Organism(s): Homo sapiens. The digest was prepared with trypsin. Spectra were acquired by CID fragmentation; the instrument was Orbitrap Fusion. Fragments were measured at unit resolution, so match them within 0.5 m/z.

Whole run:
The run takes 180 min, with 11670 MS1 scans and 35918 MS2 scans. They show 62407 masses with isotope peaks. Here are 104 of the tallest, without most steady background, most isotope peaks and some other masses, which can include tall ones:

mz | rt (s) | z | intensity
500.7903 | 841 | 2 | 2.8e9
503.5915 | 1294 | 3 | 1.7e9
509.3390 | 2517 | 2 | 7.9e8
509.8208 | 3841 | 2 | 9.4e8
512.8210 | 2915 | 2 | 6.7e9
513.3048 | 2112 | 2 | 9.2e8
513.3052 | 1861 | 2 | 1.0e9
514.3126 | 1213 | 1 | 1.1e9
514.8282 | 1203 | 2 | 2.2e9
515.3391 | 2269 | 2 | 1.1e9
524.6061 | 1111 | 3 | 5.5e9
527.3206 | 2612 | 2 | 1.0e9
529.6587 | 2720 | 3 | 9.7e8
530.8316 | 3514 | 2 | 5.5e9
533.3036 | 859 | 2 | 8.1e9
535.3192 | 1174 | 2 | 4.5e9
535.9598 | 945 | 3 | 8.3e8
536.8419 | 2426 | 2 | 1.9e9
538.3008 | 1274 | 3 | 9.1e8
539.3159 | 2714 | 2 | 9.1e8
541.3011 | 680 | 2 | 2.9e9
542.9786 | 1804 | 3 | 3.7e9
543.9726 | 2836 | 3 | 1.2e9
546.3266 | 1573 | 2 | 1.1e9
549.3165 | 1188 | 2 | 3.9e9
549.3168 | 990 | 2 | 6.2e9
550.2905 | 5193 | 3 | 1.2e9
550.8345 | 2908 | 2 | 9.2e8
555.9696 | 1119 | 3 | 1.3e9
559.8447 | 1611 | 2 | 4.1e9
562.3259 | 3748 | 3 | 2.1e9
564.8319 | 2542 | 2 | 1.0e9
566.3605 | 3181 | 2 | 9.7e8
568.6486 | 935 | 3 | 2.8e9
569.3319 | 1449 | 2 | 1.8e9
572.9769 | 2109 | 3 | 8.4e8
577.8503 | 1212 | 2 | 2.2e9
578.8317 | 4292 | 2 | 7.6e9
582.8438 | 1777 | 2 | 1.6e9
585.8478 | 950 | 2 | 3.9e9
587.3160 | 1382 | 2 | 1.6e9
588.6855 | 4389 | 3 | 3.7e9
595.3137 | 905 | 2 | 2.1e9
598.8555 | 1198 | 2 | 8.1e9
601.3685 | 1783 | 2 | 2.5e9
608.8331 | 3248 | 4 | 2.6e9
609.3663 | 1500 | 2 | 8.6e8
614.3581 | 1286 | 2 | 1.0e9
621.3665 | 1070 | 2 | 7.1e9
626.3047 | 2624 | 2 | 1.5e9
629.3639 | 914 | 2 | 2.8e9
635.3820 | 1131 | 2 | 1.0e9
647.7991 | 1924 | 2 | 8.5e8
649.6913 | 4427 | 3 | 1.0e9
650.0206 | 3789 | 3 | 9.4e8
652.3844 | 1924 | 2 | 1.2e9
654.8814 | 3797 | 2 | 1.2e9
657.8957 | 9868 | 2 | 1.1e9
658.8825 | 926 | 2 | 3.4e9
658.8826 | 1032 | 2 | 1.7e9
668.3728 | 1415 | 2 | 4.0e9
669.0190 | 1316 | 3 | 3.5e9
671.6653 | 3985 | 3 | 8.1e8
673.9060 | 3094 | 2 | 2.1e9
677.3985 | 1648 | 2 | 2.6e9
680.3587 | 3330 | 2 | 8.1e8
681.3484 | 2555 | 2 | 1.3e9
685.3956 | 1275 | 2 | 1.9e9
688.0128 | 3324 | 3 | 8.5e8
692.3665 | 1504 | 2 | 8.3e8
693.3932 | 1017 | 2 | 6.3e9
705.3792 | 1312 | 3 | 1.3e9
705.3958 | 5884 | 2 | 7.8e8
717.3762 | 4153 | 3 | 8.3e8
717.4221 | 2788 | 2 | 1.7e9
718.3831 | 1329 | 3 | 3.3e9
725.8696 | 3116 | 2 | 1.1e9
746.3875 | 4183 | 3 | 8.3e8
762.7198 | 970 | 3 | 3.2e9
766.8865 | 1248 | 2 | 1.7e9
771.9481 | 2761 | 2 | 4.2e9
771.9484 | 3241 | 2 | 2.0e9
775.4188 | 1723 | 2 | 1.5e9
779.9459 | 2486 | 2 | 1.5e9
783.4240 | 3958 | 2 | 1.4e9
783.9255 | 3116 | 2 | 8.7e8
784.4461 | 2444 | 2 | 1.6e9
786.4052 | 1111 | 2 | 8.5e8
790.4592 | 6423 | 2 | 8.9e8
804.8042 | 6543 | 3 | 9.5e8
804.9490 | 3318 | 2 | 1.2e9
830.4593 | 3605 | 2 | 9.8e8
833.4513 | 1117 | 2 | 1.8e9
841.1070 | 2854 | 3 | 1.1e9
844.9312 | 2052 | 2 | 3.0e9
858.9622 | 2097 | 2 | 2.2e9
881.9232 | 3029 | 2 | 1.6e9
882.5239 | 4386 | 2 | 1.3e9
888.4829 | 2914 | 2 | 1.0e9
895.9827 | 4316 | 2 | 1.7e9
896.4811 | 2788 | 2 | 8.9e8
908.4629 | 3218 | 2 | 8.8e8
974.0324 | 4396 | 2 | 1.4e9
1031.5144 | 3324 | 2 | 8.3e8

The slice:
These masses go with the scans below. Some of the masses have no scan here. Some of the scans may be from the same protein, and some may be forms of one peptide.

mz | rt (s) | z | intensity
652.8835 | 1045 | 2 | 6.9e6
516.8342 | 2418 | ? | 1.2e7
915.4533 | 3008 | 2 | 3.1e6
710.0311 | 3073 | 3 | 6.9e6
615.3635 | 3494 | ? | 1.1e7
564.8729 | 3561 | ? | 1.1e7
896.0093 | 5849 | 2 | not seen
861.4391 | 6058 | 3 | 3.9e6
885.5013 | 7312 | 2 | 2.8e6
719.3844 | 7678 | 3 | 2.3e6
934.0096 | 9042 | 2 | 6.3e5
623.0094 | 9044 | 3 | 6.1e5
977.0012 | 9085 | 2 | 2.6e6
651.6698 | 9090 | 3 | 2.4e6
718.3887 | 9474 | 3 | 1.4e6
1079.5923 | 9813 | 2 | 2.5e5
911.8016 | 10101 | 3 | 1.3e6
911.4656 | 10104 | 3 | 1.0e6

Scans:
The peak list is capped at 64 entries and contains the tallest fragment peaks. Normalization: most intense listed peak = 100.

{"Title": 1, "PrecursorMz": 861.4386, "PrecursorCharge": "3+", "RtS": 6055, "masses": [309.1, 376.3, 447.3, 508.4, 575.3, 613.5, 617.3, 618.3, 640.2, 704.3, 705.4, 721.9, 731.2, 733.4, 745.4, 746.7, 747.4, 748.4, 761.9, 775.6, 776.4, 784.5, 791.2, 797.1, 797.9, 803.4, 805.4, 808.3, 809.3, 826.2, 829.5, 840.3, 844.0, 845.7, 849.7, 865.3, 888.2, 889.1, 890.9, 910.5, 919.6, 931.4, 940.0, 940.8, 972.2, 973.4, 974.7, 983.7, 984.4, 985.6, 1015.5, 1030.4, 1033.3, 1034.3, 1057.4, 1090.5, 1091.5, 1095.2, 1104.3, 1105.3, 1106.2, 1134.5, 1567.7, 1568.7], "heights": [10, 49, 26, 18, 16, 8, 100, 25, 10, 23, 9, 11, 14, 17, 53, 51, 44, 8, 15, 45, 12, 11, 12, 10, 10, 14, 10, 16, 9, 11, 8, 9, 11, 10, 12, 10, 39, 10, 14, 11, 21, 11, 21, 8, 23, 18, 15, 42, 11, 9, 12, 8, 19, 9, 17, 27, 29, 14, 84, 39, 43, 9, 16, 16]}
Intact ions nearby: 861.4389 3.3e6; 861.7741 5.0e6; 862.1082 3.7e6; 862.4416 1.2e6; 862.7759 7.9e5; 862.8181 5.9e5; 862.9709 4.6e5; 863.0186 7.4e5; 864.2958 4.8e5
Ranking: {"QTTAPATMSTAASGTTMGLVEQAK(tmt)": "confident, 99%"}
Peaks accounted for: y1 +K(tmt) (376.3); y2 +A (447.3); y3 +Q (575.3); y4 +E (704.3); y5 +V (803.4); y13++ (761.9); y14++ +A (797.1); y20++ (1091.5); b17++ (805.4); b20++ +GLV (940.0); b23++ +EQA (1104.3); b10-NH3 or y7 (973.4); y4 isotope (705.4)

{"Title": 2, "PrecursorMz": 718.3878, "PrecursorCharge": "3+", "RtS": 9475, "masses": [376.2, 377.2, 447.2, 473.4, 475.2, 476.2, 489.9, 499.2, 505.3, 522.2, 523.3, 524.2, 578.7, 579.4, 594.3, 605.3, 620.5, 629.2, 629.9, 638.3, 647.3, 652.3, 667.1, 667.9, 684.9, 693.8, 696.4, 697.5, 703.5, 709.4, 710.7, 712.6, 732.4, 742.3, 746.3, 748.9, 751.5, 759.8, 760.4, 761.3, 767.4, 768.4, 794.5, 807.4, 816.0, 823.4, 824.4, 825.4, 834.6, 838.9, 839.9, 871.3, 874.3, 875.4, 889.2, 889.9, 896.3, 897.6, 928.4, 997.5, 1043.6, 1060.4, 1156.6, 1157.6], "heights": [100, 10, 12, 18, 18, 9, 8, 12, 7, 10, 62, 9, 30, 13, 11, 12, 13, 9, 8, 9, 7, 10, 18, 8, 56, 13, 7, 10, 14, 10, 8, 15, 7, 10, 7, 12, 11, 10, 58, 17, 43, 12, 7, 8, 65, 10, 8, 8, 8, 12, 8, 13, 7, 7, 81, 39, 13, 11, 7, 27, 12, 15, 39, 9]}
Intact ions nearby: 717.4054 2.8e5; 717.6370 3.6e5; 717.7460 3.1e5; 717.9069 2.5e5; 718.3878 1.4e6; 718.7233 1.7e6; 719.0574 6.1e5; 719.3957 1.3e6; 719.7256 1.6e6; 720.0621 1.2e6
Ranking: {"(tmt)-FVGNLPADITEDEFK(tmt)": "confident, 99%"}
Peaks accounted for: y1 +K(tmt) (376.2); y2 +F (523.3); y3 +E (652.3); y4 +D (767.4); y5 +E (896.3); y6 +T (997.5); y6++ (499.2); y10++ (697.5); b4 (647.3); b5 +L (760.4); b7 +PA (928.4); b8 +D (1043.6); b8++ (522.2); b9 +I (1156.6); b9++ (578.7); b11++ +TE (693.8); b12++ +D (751.5); b13++ +E (816.0); b14++ +F (889.9); b10-H2O++ (620.5); b11-H2O++ (684.9); a5 (732.4); b10++ or b4-H2O (629.2); b12-H2O++ or b5-H2O (742.3); precursor-H2O+++ (712.6); y2 isotope (524.2); b5 isotope (761.3); y4 isotope (768.4); b9 isotope (1157.6)

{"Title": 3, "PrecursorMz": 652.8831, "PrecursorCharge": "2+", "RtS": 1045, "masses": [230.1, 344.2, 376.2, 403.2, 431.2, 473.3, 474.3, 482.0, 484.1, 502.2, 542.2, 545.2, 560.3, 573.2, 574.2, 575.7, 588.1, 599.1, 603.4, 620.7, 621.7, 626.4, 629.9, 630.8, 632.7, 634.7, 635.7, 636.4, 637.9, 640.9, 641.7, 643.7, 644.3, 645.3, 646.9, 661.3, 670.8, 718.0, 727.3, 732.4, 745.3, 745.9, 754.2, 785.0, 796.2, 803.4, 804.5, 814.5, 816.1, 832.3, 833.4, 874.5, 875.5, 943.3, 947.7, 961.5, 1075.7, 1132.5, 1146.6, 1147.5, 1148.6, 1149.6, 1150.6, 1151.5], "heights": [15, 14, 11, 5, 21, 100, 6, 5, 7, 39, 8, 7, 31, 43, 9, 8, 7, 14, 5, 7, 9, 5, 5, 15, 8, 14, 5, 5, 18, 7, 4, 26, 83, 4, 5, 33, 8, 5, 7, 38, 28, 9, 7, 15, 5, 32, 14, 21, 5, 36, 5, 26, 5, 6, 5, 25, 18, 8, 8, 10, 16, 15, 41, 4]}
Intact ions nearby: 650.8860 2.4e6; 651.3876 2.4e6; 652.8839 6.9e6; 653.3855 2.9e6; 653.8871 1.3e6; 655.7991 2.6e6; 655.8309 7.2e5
Ranking: {"(tmt)-NSAAATSPK(tmt)": "confident, 99%"}
Peaks accounted for: y1 +K(tmt) (376.2); y2 +P (473.3); y3 +S (560.3); y4 +T (661.3); y5 +A (732.4); y6 +A (803.4); y7 +A (874.5); y8 +S (961.5); b1 +(tmt)-N (344.2); b2 +S (431.2); b3 +A (502.2); b4 +A (573.2); b6 +AT (745.3); b7 +S (832.3); y3-H2O (542.2); b3-H2O (484.1); b6-H2O (727.3); a2 (403.2); precursor-H2O++ (643.7); b4 isotope (574.2); y6 isotope (804.5); b7 isotope (833.4); y7 isotope (875.5)

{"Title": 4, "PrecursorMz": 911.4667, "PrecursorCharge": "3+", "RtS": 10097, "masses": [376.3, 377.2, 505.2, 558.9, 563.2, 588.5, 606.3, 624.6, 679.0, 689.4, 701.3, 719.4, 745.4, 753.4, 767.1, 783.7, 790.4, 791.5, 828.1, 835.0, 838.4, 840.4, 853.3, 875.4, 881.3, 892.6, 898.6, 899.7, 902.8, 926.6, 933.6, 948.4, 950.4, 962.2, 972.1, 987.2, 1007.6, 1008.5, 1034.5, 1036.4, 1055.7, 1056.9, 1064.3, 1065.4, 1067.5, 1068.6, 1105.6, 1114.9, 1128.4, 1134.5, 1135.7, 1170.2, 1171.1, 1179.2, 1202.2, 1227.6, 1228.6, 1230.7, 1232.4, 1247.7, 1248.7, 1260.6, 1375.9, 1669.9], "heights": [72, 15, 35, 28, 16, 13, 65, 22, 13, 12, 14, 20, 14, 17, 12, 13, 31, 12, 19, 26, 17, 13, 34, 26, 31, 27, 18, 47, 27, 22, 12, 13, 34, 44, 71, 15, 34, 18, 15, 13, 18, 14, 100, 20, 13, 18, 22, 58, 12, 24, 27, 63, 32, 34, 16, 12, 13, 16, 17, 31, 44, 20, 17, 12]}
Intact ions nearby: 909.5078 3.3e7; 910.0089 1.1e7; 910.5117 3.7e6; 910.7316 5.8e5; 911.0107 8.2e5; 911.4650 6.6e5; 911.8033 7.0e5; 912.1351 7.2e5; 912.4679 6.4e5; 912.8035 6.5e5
Ranking: {"(tmt)-QLQEFSTAIEEYNC(cam)ALTEK(tmt)": "confident, 99%"}
Peaks accounted for: y1 +K(tmt) (376.3); y2 +E (505.2); y3 +T (606.3); y4 +L (719.4); y5 +A (790.4); y6 +C(cam) (950.4); y8 +YN (1227.6); y9++ +E (679.0); y12 +AIE (1669.9); y16++ (1067.5); b5 (875.4); b8 +STA (1134.5); b9 +I (1247.7); b9++ (624.6); b11++ +EE (753.4); b12++ +Y (835.0); b14++ +NC(cam) (972.1); b15++ +A (1007.6); b17++ +LT (1114.9); b18++ +E (1179.2); b17-H2O++ (1105.6); b18-H2O++ (1170.2); b16++ or y7 (1064.3); y1 isotope (377.2); y5 isotope (791.5)

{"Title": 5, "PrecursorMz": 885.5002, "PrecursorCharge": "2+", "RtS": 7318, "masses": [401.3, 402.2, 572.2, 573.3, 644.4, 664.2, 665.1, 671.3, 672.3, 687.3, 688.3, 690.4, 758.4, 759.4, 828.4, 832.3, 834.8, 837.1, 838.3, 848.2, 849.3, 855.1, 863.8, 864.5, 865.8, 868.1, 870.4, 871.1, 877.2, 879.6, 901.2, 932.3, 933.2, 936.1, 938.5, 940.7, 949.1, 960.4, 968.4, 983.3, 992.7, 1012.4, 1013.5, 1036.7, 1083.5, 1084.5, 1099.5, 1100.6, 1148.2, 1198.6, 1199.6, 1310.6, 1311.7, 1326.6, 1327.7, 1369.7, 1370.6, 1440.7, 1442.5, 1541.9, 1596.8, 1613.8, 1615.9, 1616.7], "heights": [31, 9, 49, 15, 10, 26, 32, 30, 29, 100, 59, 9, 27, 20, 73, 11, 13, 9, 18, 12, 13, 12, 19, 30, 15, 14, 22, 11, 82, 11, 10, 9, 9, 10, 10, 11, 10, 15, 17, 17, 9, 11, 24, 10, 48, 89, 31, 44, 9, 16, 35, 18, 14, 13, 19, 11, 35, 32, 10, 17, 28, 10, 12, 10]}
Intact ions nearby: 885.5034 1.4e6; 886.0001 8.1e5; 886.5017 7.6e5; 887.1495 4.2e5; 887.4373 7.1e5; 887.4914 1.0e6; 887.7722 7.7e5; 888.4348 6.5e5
Ranking: {"(tmt)-TLQVSPLDNGDLIR": "confident, 99%"}
Peaks accounted for: y3 +LIR (401.3); y5 +GD (573.3); y6 +N (687.3); y9 +PLD (1012.4); y10 +S (1099.5); y11 +V (1198.6); y12 +Q (1326.6); b3 +(tmt)-TLQ (572.2); b4 +V (671.3); b5 +S (758.4); b7 +PL (968.4); b8 +D (1083.5); b11 +NGD (1369.7); y3 isotope (402.2); y6 isotope (688.3)

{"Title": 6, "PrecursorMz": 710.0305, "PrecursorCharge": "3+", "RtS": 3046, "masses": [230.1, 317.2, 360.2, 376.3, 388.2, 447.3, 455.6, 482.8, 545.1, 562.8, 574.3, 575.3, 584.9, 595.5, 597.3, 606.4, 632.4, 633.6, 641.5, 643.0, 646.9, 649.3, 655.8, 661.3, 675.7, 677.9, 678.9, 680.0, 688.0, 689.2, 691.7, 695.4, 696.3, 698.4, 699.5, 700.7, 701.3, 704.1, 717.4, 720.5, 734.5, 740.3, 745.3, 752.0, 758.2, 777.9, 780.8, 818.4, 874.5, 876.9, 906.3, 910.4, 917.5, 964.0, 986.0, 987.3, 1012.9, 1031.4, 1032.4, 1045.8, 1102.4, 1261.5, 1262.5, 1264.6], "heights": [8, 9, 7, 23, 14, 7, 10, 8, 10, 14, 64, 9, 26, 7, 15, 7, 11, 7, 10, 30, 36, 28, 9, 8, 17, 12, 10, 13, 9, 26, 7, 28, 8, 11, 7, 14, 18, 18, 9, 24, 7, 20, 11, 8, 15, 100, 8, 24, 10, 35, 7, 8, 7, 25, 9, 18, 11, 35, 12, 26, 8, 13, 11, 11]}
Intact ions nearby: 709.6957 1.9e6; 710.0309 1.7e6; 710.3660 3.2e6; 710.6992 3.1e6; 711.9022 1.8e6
Ranking: {"(tmt)-ANPHPFAC(cam)SVEDPTK(tmt)": "fairly confident, 90%"}
Peaks accounted for: y1 +K(tmt) (376.3); y3 +PT (574.3); y5 +ED (818.4); y6 +V (917.5); y10++ (691.7); y11++ +P (740.3); b4 (649.3); b6++ +PF (447.3); b7++ +A (482.8); b8++ +C(cam) (562.8); b9++ +S (606.4); b10++ +V (655.8); b11++ +E (720.5); b12++ +D (777.9); b14++ +PT (876.9); b9-H2O++ (597.3); b10-H2O++ (646.9); precursor-H2O+++ (704.1); y3 isotope (575.3)

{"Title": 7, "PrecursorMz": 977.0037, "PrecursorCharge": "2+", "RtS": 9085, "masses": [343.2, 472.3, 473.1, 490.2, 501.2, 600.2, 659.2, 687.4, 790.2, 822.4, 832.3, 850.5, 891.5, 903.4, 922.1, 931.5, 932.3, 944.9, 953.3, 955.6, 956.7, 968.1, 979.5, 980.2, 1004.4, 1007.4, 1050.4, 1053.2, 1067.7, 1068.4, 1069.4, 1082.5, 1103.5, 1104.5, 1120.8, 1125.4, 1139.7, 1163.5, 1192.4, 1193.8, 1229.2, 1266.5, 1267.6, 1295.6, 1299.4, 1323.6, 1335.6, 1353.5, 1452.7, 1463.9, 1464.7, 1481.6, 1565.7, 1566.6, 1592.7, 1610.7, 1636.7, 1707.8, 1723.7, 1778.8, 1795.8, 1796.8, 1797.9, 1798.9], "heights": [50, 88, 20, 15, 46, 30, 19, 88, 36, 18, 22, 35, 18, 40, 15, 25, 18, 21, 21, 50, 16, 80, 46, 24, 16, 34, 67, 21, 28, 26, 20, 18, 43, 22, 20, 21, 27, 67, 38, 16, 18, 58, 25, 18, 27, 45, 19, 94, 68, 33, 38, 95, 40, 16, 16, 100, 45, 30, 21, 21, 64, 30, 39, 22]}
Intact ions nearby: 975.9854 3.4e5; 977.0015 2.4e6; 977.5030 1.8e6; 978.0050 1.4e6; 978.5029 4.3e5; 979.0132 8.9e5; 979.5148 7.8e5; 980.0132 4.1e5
Ranking: {"(tmt)-LEQSYEALC(cam)ELAAAR": "confident, 99%"}
Peaks accounted for: y5 (501.2); y7 +C(cam)E (790.2); y8 +L (903.4); y10 +EA (1103.5); y11 +Y (1266.5); y12 +S (1353.5); y13 +Q (1481.6); y14 +E (1610.7); b1 +(tmt)-L (343.2); b2 +E (472.3); b3 +Q (600.2); b4 +S (687.4); b5 +Y (850.5); b6 +E (979.5); b7 +A (1050.4); b8 +L (1163.5); b9 +C(cam) (1323.6); b10 +E (1452.7); b11 +L (1565.7); b12 +A (1636.7); b13 +A (1707.8); b14 +A (1778.8); y12-H2O (1335.6); y14-H2O (1592.7); b5-H2O (832.3); a4 (659.2); a5 (822.4); a9 (1295.6); precursor-H2O++ (968.1); b2 isotope (473.1); y10 isotope (1104.5); y11 isotope (1267.6); b11 isotope (1566.6)

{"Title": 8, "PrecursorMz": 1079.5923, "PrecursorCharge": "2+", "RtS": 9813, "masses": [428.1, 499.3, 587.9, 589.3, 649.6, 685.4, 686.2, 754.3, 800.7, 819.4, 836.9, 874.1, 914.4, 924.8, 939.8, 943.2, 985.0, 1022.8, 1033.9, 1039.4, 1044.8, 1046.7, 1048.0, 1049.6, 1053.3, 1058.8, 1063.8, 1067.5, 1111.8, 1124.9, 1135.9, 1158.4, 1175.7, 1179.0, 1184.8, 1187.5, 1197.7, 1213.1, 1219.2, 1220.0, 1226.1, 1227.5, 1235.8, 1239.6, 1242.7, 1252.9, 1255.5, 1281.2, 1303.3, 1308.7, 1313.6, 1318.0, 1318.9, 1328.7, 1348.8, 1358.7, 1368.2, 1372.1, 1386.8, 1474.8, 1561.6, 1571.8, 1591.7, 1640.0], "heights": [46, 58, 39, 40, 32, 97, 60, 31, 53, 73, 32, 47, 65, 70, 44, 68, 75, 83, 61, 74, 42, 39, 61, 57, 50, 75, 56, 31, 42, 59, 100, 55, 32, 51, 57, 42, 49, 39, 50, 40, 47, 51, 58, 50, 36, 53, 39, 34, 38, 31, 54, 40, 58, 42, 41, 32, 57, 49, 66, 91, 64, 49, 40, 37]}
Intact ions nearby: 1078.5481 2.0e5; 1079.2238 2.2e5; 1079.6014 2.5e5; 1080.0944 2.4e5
Ranking: {"(tmt)-VVAVGYINEAIDEGNPLR": "fairly confident, 90%"}
Peaks accounted for: y6 (685.4); y11 (1227.5); b11 (1358.7); y4 or b3 (499.3)

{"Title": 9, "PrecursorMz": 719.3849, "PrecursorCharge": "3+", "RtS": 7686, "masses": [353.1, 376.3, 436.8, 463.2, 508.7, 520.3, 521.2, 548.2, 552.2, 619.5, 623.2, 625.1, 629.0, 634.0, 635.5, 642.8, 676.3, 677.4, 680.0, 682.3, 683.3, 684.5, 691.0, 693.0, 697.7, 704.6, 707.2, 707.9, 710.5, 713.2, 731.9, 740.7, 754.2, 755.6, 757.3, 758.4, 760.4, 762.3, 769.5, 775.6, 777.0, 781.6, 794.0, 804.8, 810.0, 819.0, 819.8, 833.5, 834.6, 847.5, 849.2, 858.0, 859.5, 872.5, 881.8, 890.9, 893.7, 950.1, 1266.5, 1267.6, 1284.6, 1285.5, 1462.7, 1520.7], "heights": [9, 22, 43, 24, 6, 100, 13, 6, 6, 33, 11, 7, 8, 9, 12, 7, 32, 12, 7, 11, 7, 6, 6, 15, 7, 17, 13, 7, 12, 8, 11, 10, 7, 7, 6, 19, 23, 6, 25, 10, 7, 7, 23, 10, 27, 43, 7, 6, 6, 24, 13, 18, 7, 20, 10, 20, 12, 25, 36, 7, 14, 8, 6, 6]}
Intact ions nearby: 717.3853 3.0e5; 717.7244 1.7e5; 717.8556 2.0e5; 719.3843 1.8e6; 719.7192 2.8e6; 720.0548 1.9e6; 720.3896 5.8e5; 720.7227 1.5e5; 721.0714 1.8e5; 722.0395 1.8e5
Ranking: {"EQLAQAMFDHIPVGVGSK(tmt)": "confident, 99%"}
Peaks accounted for: y1 +K(tmt) (376.3); y2 +S (463.2); y3 +G (520.3); y5 +GV (676.3); y7 +PV (872.5); y7++ (436.8); y11++ (693.0); y13++ +AM (794.0); y14++ +Q (858.0); y15++ +A (893.7); y16++ +L (950.1); b11 (1284.6); b11++ (642.8); b13++ +PV (740.7); b14++ +G (769.5); b15++ +V (819.0); b16++ +G (847.5); b17++ +S (890.9); b3-H2O (353.1); b5-H2O (552.2); b6-H2O (623.2); b7-H2O (754.2); b9-H2O++ (508.7); b11-H2O (1266.5); b12-H2O++ (682.3); b13-H2O (1462.7); b13-H2O++ (731.9); b14-NH3 (1520.7); b14-H2O++ (760.4); b15-H2O++ (810.0); y4 or y10++ (619.5); b11-H2O++ or y16+++ (634.0); y12++ or y6-NH3 (758.4); y3 isotope (521.2); y5 isotope (677.4); b11-H2O isotope (1267.6); b11 isotope (1285.5)

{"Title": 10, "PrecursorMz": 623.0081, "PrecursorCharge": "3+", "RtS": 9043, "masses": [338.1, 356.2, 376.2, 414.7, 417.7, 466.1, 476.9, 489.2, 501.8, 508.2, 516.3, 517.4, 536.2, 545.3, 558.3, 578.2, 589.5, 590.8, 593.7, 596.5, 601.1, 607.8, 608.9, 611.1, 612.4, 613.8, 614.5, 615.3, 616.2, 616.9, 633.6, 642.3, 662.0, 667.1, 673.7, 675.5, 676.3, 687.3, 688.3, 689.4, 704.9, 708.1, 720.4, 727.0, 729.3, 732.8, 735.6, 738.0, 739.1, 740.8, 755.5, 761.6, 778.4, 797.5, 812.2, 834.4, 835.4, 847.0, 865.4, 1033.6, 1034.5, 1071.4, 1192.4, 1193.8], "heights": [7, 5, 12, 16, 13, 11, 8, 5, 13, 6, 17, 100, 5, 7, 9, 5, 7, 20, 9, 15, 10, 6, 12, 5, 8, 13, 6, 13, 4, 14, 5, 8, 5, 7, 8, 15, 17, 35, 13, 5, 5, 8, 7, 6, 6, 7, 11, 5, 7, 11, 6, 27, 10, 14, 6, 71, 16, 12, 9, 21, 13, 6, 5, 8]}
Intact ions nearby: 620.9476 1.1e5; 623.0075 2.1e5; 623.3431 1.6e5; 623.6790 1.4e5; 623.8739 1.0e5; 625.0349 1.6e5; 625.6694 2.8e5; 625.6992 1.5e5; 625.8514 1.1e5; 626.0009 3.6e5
Ranking: {"(tmt)-GETGLFPASYVEIVR": "confident, 99%"}
Peaks accounted for: y4 (516.3); y5 +V (615.3); y6 +Y (778.4); y7 +S (865.4); y9 +PA (1033.6); y9++ (517.4); y10++ +F (590.8); b5 (687.3); b6 +F (834.4); b6++ (417.7); b7++ +P (466.1); b8++ +A (501.8); b9++ +S (545.3); b12++ +YVE (740.8); b13++ +I (797.5); b14++ +V (847.0); y9-H2O++ (508.2); b9-H2O++ (536.2); a3 (489.2); b11++ or y12++ (676.3); precursor-H2O+++ (616.9); y5 isotope (616.2); b5 isotope (688.3); b6 isotope (835.4); y9 isotope (1034.5)

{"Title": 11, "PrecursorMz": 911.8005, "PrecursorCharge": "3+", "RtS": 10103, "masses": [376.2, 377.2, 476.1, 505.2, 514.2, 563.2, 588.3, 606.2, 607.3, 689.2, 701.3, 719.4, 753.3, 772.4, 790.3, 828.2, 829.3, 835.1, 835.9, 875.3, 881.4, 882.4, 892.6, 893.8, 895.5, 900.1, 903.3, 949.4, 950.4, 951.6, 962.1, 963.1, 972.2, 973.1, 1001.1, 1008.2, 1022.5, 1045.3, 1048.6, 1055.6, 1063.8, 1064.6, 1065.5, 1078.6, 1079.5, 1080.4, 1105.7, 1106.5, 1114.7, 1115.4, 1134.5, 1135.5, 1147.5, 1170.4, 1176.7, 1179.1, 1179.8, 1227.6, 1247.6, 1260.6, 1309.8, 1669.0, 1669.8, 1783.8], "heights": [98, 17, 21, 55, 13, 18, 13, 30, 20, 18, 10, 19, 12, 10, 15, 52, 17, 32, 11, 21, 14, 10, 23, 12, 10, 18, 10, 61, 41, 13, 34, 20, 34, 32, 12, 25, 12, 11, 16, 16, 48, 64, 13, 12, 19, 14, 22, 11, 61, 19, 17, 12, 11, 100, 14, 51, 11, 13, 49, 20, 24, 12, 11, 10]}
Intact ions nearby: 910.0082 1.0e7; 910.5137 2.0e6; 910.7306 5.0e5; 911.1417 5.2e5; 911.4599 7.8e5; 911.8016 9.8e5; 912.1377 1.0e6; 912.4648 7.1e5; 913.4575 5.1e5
Ranking: {"(tmt)-QLQEFSTAIEEYNC(cam)ALTEK(tmt) as its M+1 isotope": "tentative, 45%", "(tmt)-QLQEFSTAIEEYN(deam)C(cam)ALTEK(tmt)": "tentative, 40%"}
Peaks accounted for, taking the likeliest candidate: y1 +K(tmt) (376.2); y2 +E (505.2); y3 +T (606.2); y4 +L (719.4); y5 +A (790.3); y7 +NC(cam) (1064.6); y8 +Y (1227.6); b5 (875.3); b8 +STA (1134.5); b9 +I (1247.6); b10++ +E (689.2); b11++ +E (753.3); b12++ +Y (835.1); b14++ +NC(cam) (972.2); b17++ +ALT (1114.7); b18++ +E (1179.1); y3-H2O (588.3); y4-H2O (701.3); y5-H2O (772.4); b7-H2O (1045.3); b17-H2O++ (1105.7); b18-H2O++ (1170.4); b16++ or b7 (1063.8); y1 isotope (377.2); y7 isotope (1065.5); b8 isotope (1135.5)

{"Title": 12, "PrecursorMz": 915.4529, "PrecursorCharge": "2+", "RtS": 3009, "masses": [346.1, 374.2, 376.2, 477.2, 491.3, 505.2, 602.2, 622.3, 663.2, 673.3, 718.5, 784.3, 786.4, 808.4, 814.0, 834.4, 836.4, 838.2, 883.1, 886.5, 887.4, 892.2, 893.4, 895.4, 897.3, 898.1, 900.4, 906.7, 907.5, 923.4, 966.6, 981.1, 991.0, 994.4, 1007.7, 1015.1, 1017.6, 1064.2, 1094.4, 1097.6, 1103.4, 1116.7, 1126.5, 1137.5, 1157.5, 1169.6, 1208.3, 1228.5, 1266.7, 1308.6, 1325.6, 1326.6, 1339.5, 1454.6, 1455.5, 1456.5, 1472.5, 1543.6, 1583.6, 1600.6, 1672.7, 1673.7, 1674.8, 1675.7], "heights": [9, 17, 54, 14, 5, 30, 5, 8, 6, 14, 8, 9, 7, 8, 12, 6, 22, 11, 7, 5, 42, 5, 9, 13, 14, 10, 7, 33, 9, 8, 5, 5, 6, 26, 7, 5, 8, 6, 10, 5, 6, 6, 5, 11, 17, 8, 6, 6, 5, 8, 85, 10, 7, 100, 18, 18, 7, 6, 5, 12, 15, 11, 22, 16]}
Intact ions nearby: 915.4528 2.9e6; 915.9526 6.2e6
Ranking: {"(tmt)-GSMPAYSGNNMDK(tmt)": "confident, 99%"}
Peaks accounted for: y1 +K(tmt) (376.2); y2 +D (491.3); y3 +M (622.3); y7 (994.4); y8 +Y (1157.5); y9 +A (1228.5); y10 +P (1325.6); y10++ (663.2); y12 +SM (1543.6); b2 +(tmt)-GS (374.2); b3 +M (505.2); b4 +P (602.2); b5 +A (673.3); b6 +Y (836.4); b7 +S (923.4); b9 +GN (1094.4); b11 +NM (1339.5); b12 +D (1454.6); y10-NH3 (1308.6); a2 (346.1); a3 (477.2); a6 (808.4); a7 (895.4); precursor-H2O++ (906.7); y10 isotope (1326.6); b12 isotope (1455.5)

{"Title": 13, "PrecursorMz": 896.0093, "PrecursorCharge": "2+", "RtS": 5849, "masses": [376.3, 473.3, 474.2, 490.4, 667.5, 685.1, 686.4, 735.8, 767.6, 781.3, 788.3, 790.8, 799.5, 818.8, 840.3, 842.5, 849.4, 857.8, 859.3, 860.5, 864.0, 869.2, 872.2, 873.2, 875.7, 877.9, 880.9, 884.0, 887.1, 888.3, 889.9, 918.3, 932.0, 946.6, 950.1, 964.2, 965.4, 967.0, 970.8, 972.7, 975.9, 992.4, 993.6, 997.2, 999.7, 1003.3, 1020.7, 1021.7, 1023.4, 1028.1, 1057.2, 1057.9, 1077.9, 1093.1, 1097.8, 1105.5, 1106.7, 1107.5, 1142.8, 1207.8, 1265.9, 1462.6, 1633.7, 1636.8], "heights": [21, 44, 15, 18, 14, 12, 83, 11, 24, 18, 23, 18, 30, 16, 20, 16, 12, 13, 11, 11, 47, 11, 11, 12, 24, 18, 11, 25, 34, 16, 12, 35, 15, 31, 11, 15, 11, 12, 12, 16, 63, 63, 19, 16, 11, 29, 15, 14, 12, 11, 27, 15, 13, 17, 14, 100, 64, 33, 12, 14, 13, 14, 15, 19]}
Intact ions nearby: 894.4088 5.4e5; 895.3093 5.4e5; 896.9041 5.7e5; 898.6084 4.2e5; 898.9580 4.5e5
Ranking: {"(tmt)-VSENEGFIPVNK(tmt)": "confident, 99%"}
Peaks accounted for: y1 +K(tmt) (376.3); y2 +N (490.4); y4 +PV (686.4); y5 +I (799.5); y6 +F (946.6); y11 (1462.6); b5 (788.3); b7 +GF (992.4); b8 +I (1105.5); precursor-H2O++ (887.1); b7 isotope (993.6)

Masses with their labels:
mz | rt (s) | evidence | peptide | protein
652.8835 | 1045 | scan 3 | (tmt)-NSAAATSPK(tmt) | CAMK2B
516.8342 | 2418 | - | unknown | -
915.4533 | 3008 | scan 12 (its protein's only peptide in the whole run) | (tmt)-GSMPAYSGNNMDK(tmt) | CYBRD1 (rests on one peptide)
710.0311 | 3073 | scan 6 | (tmt)-ANPHPFAC(cam)SVEDPTK(tmt) | SNX33
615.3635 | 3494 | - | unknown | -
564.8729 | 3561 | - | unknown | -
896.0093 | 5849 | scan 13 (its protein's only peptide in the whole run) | (tmt)-VSENEGFIPVNK(tmt) | HGSNAT (rests on one peptide)
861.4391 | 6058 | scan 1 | QTTAPATMSTAASGTTMGLVEQAK(tmt) | CAMK2B
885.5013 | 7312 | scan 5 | (tmt)-TLQVSPLDNGDLIR | PTPN6
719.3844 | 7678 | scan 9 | EQLAQAMFDHIPVGVGSK(tmt) | RTCB
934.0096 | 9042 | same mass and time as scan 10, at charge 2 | (tmt)-GETGLFPASYVEIVR | SNX33
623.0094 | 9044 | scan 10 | (tmt)-GETGLFPASYVEIVR | SNX33
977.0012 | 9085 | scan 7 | (tmt)-LEQSYEALC(cam)ELAAAR | SPTBN2
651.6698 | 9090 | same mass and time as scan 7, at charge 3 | (tmt)-LEQSYEALC(cam)ELAAAR | SPTBN2
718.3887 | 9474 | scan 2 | (tmt)-FVGNLPADITEDEFK(tmt) | SFPQ
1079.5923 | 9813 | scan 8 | (tmt)-VVAVGYINEAIDEGNPLR | IQGAP2
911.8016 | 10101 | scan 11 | (tmt)-QLQEFSTAIEEYNC(cam)ALTEK(tmt) as its M+1 isotope (modification uncertain) | ZW10
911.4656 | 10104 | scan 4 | (tmt)-QLQEFSTAIEEYNC(cam)ALTEK(tmt) | ZW10

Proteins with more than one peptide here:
- Scans 1 and 3: 2 peptides of Calcium/calmodulin-dependent protein kinase type II subunit beta (CAMK2B, Q13554). These scans cover residues 319-342 and 361-369 of its 666 residues.
- Scans 6 and 10: 2 peptides of Sorting nexin-33 (SNX33, Q8WV41). These scans cover residues 46-60 and 225-239 of its 574 residues.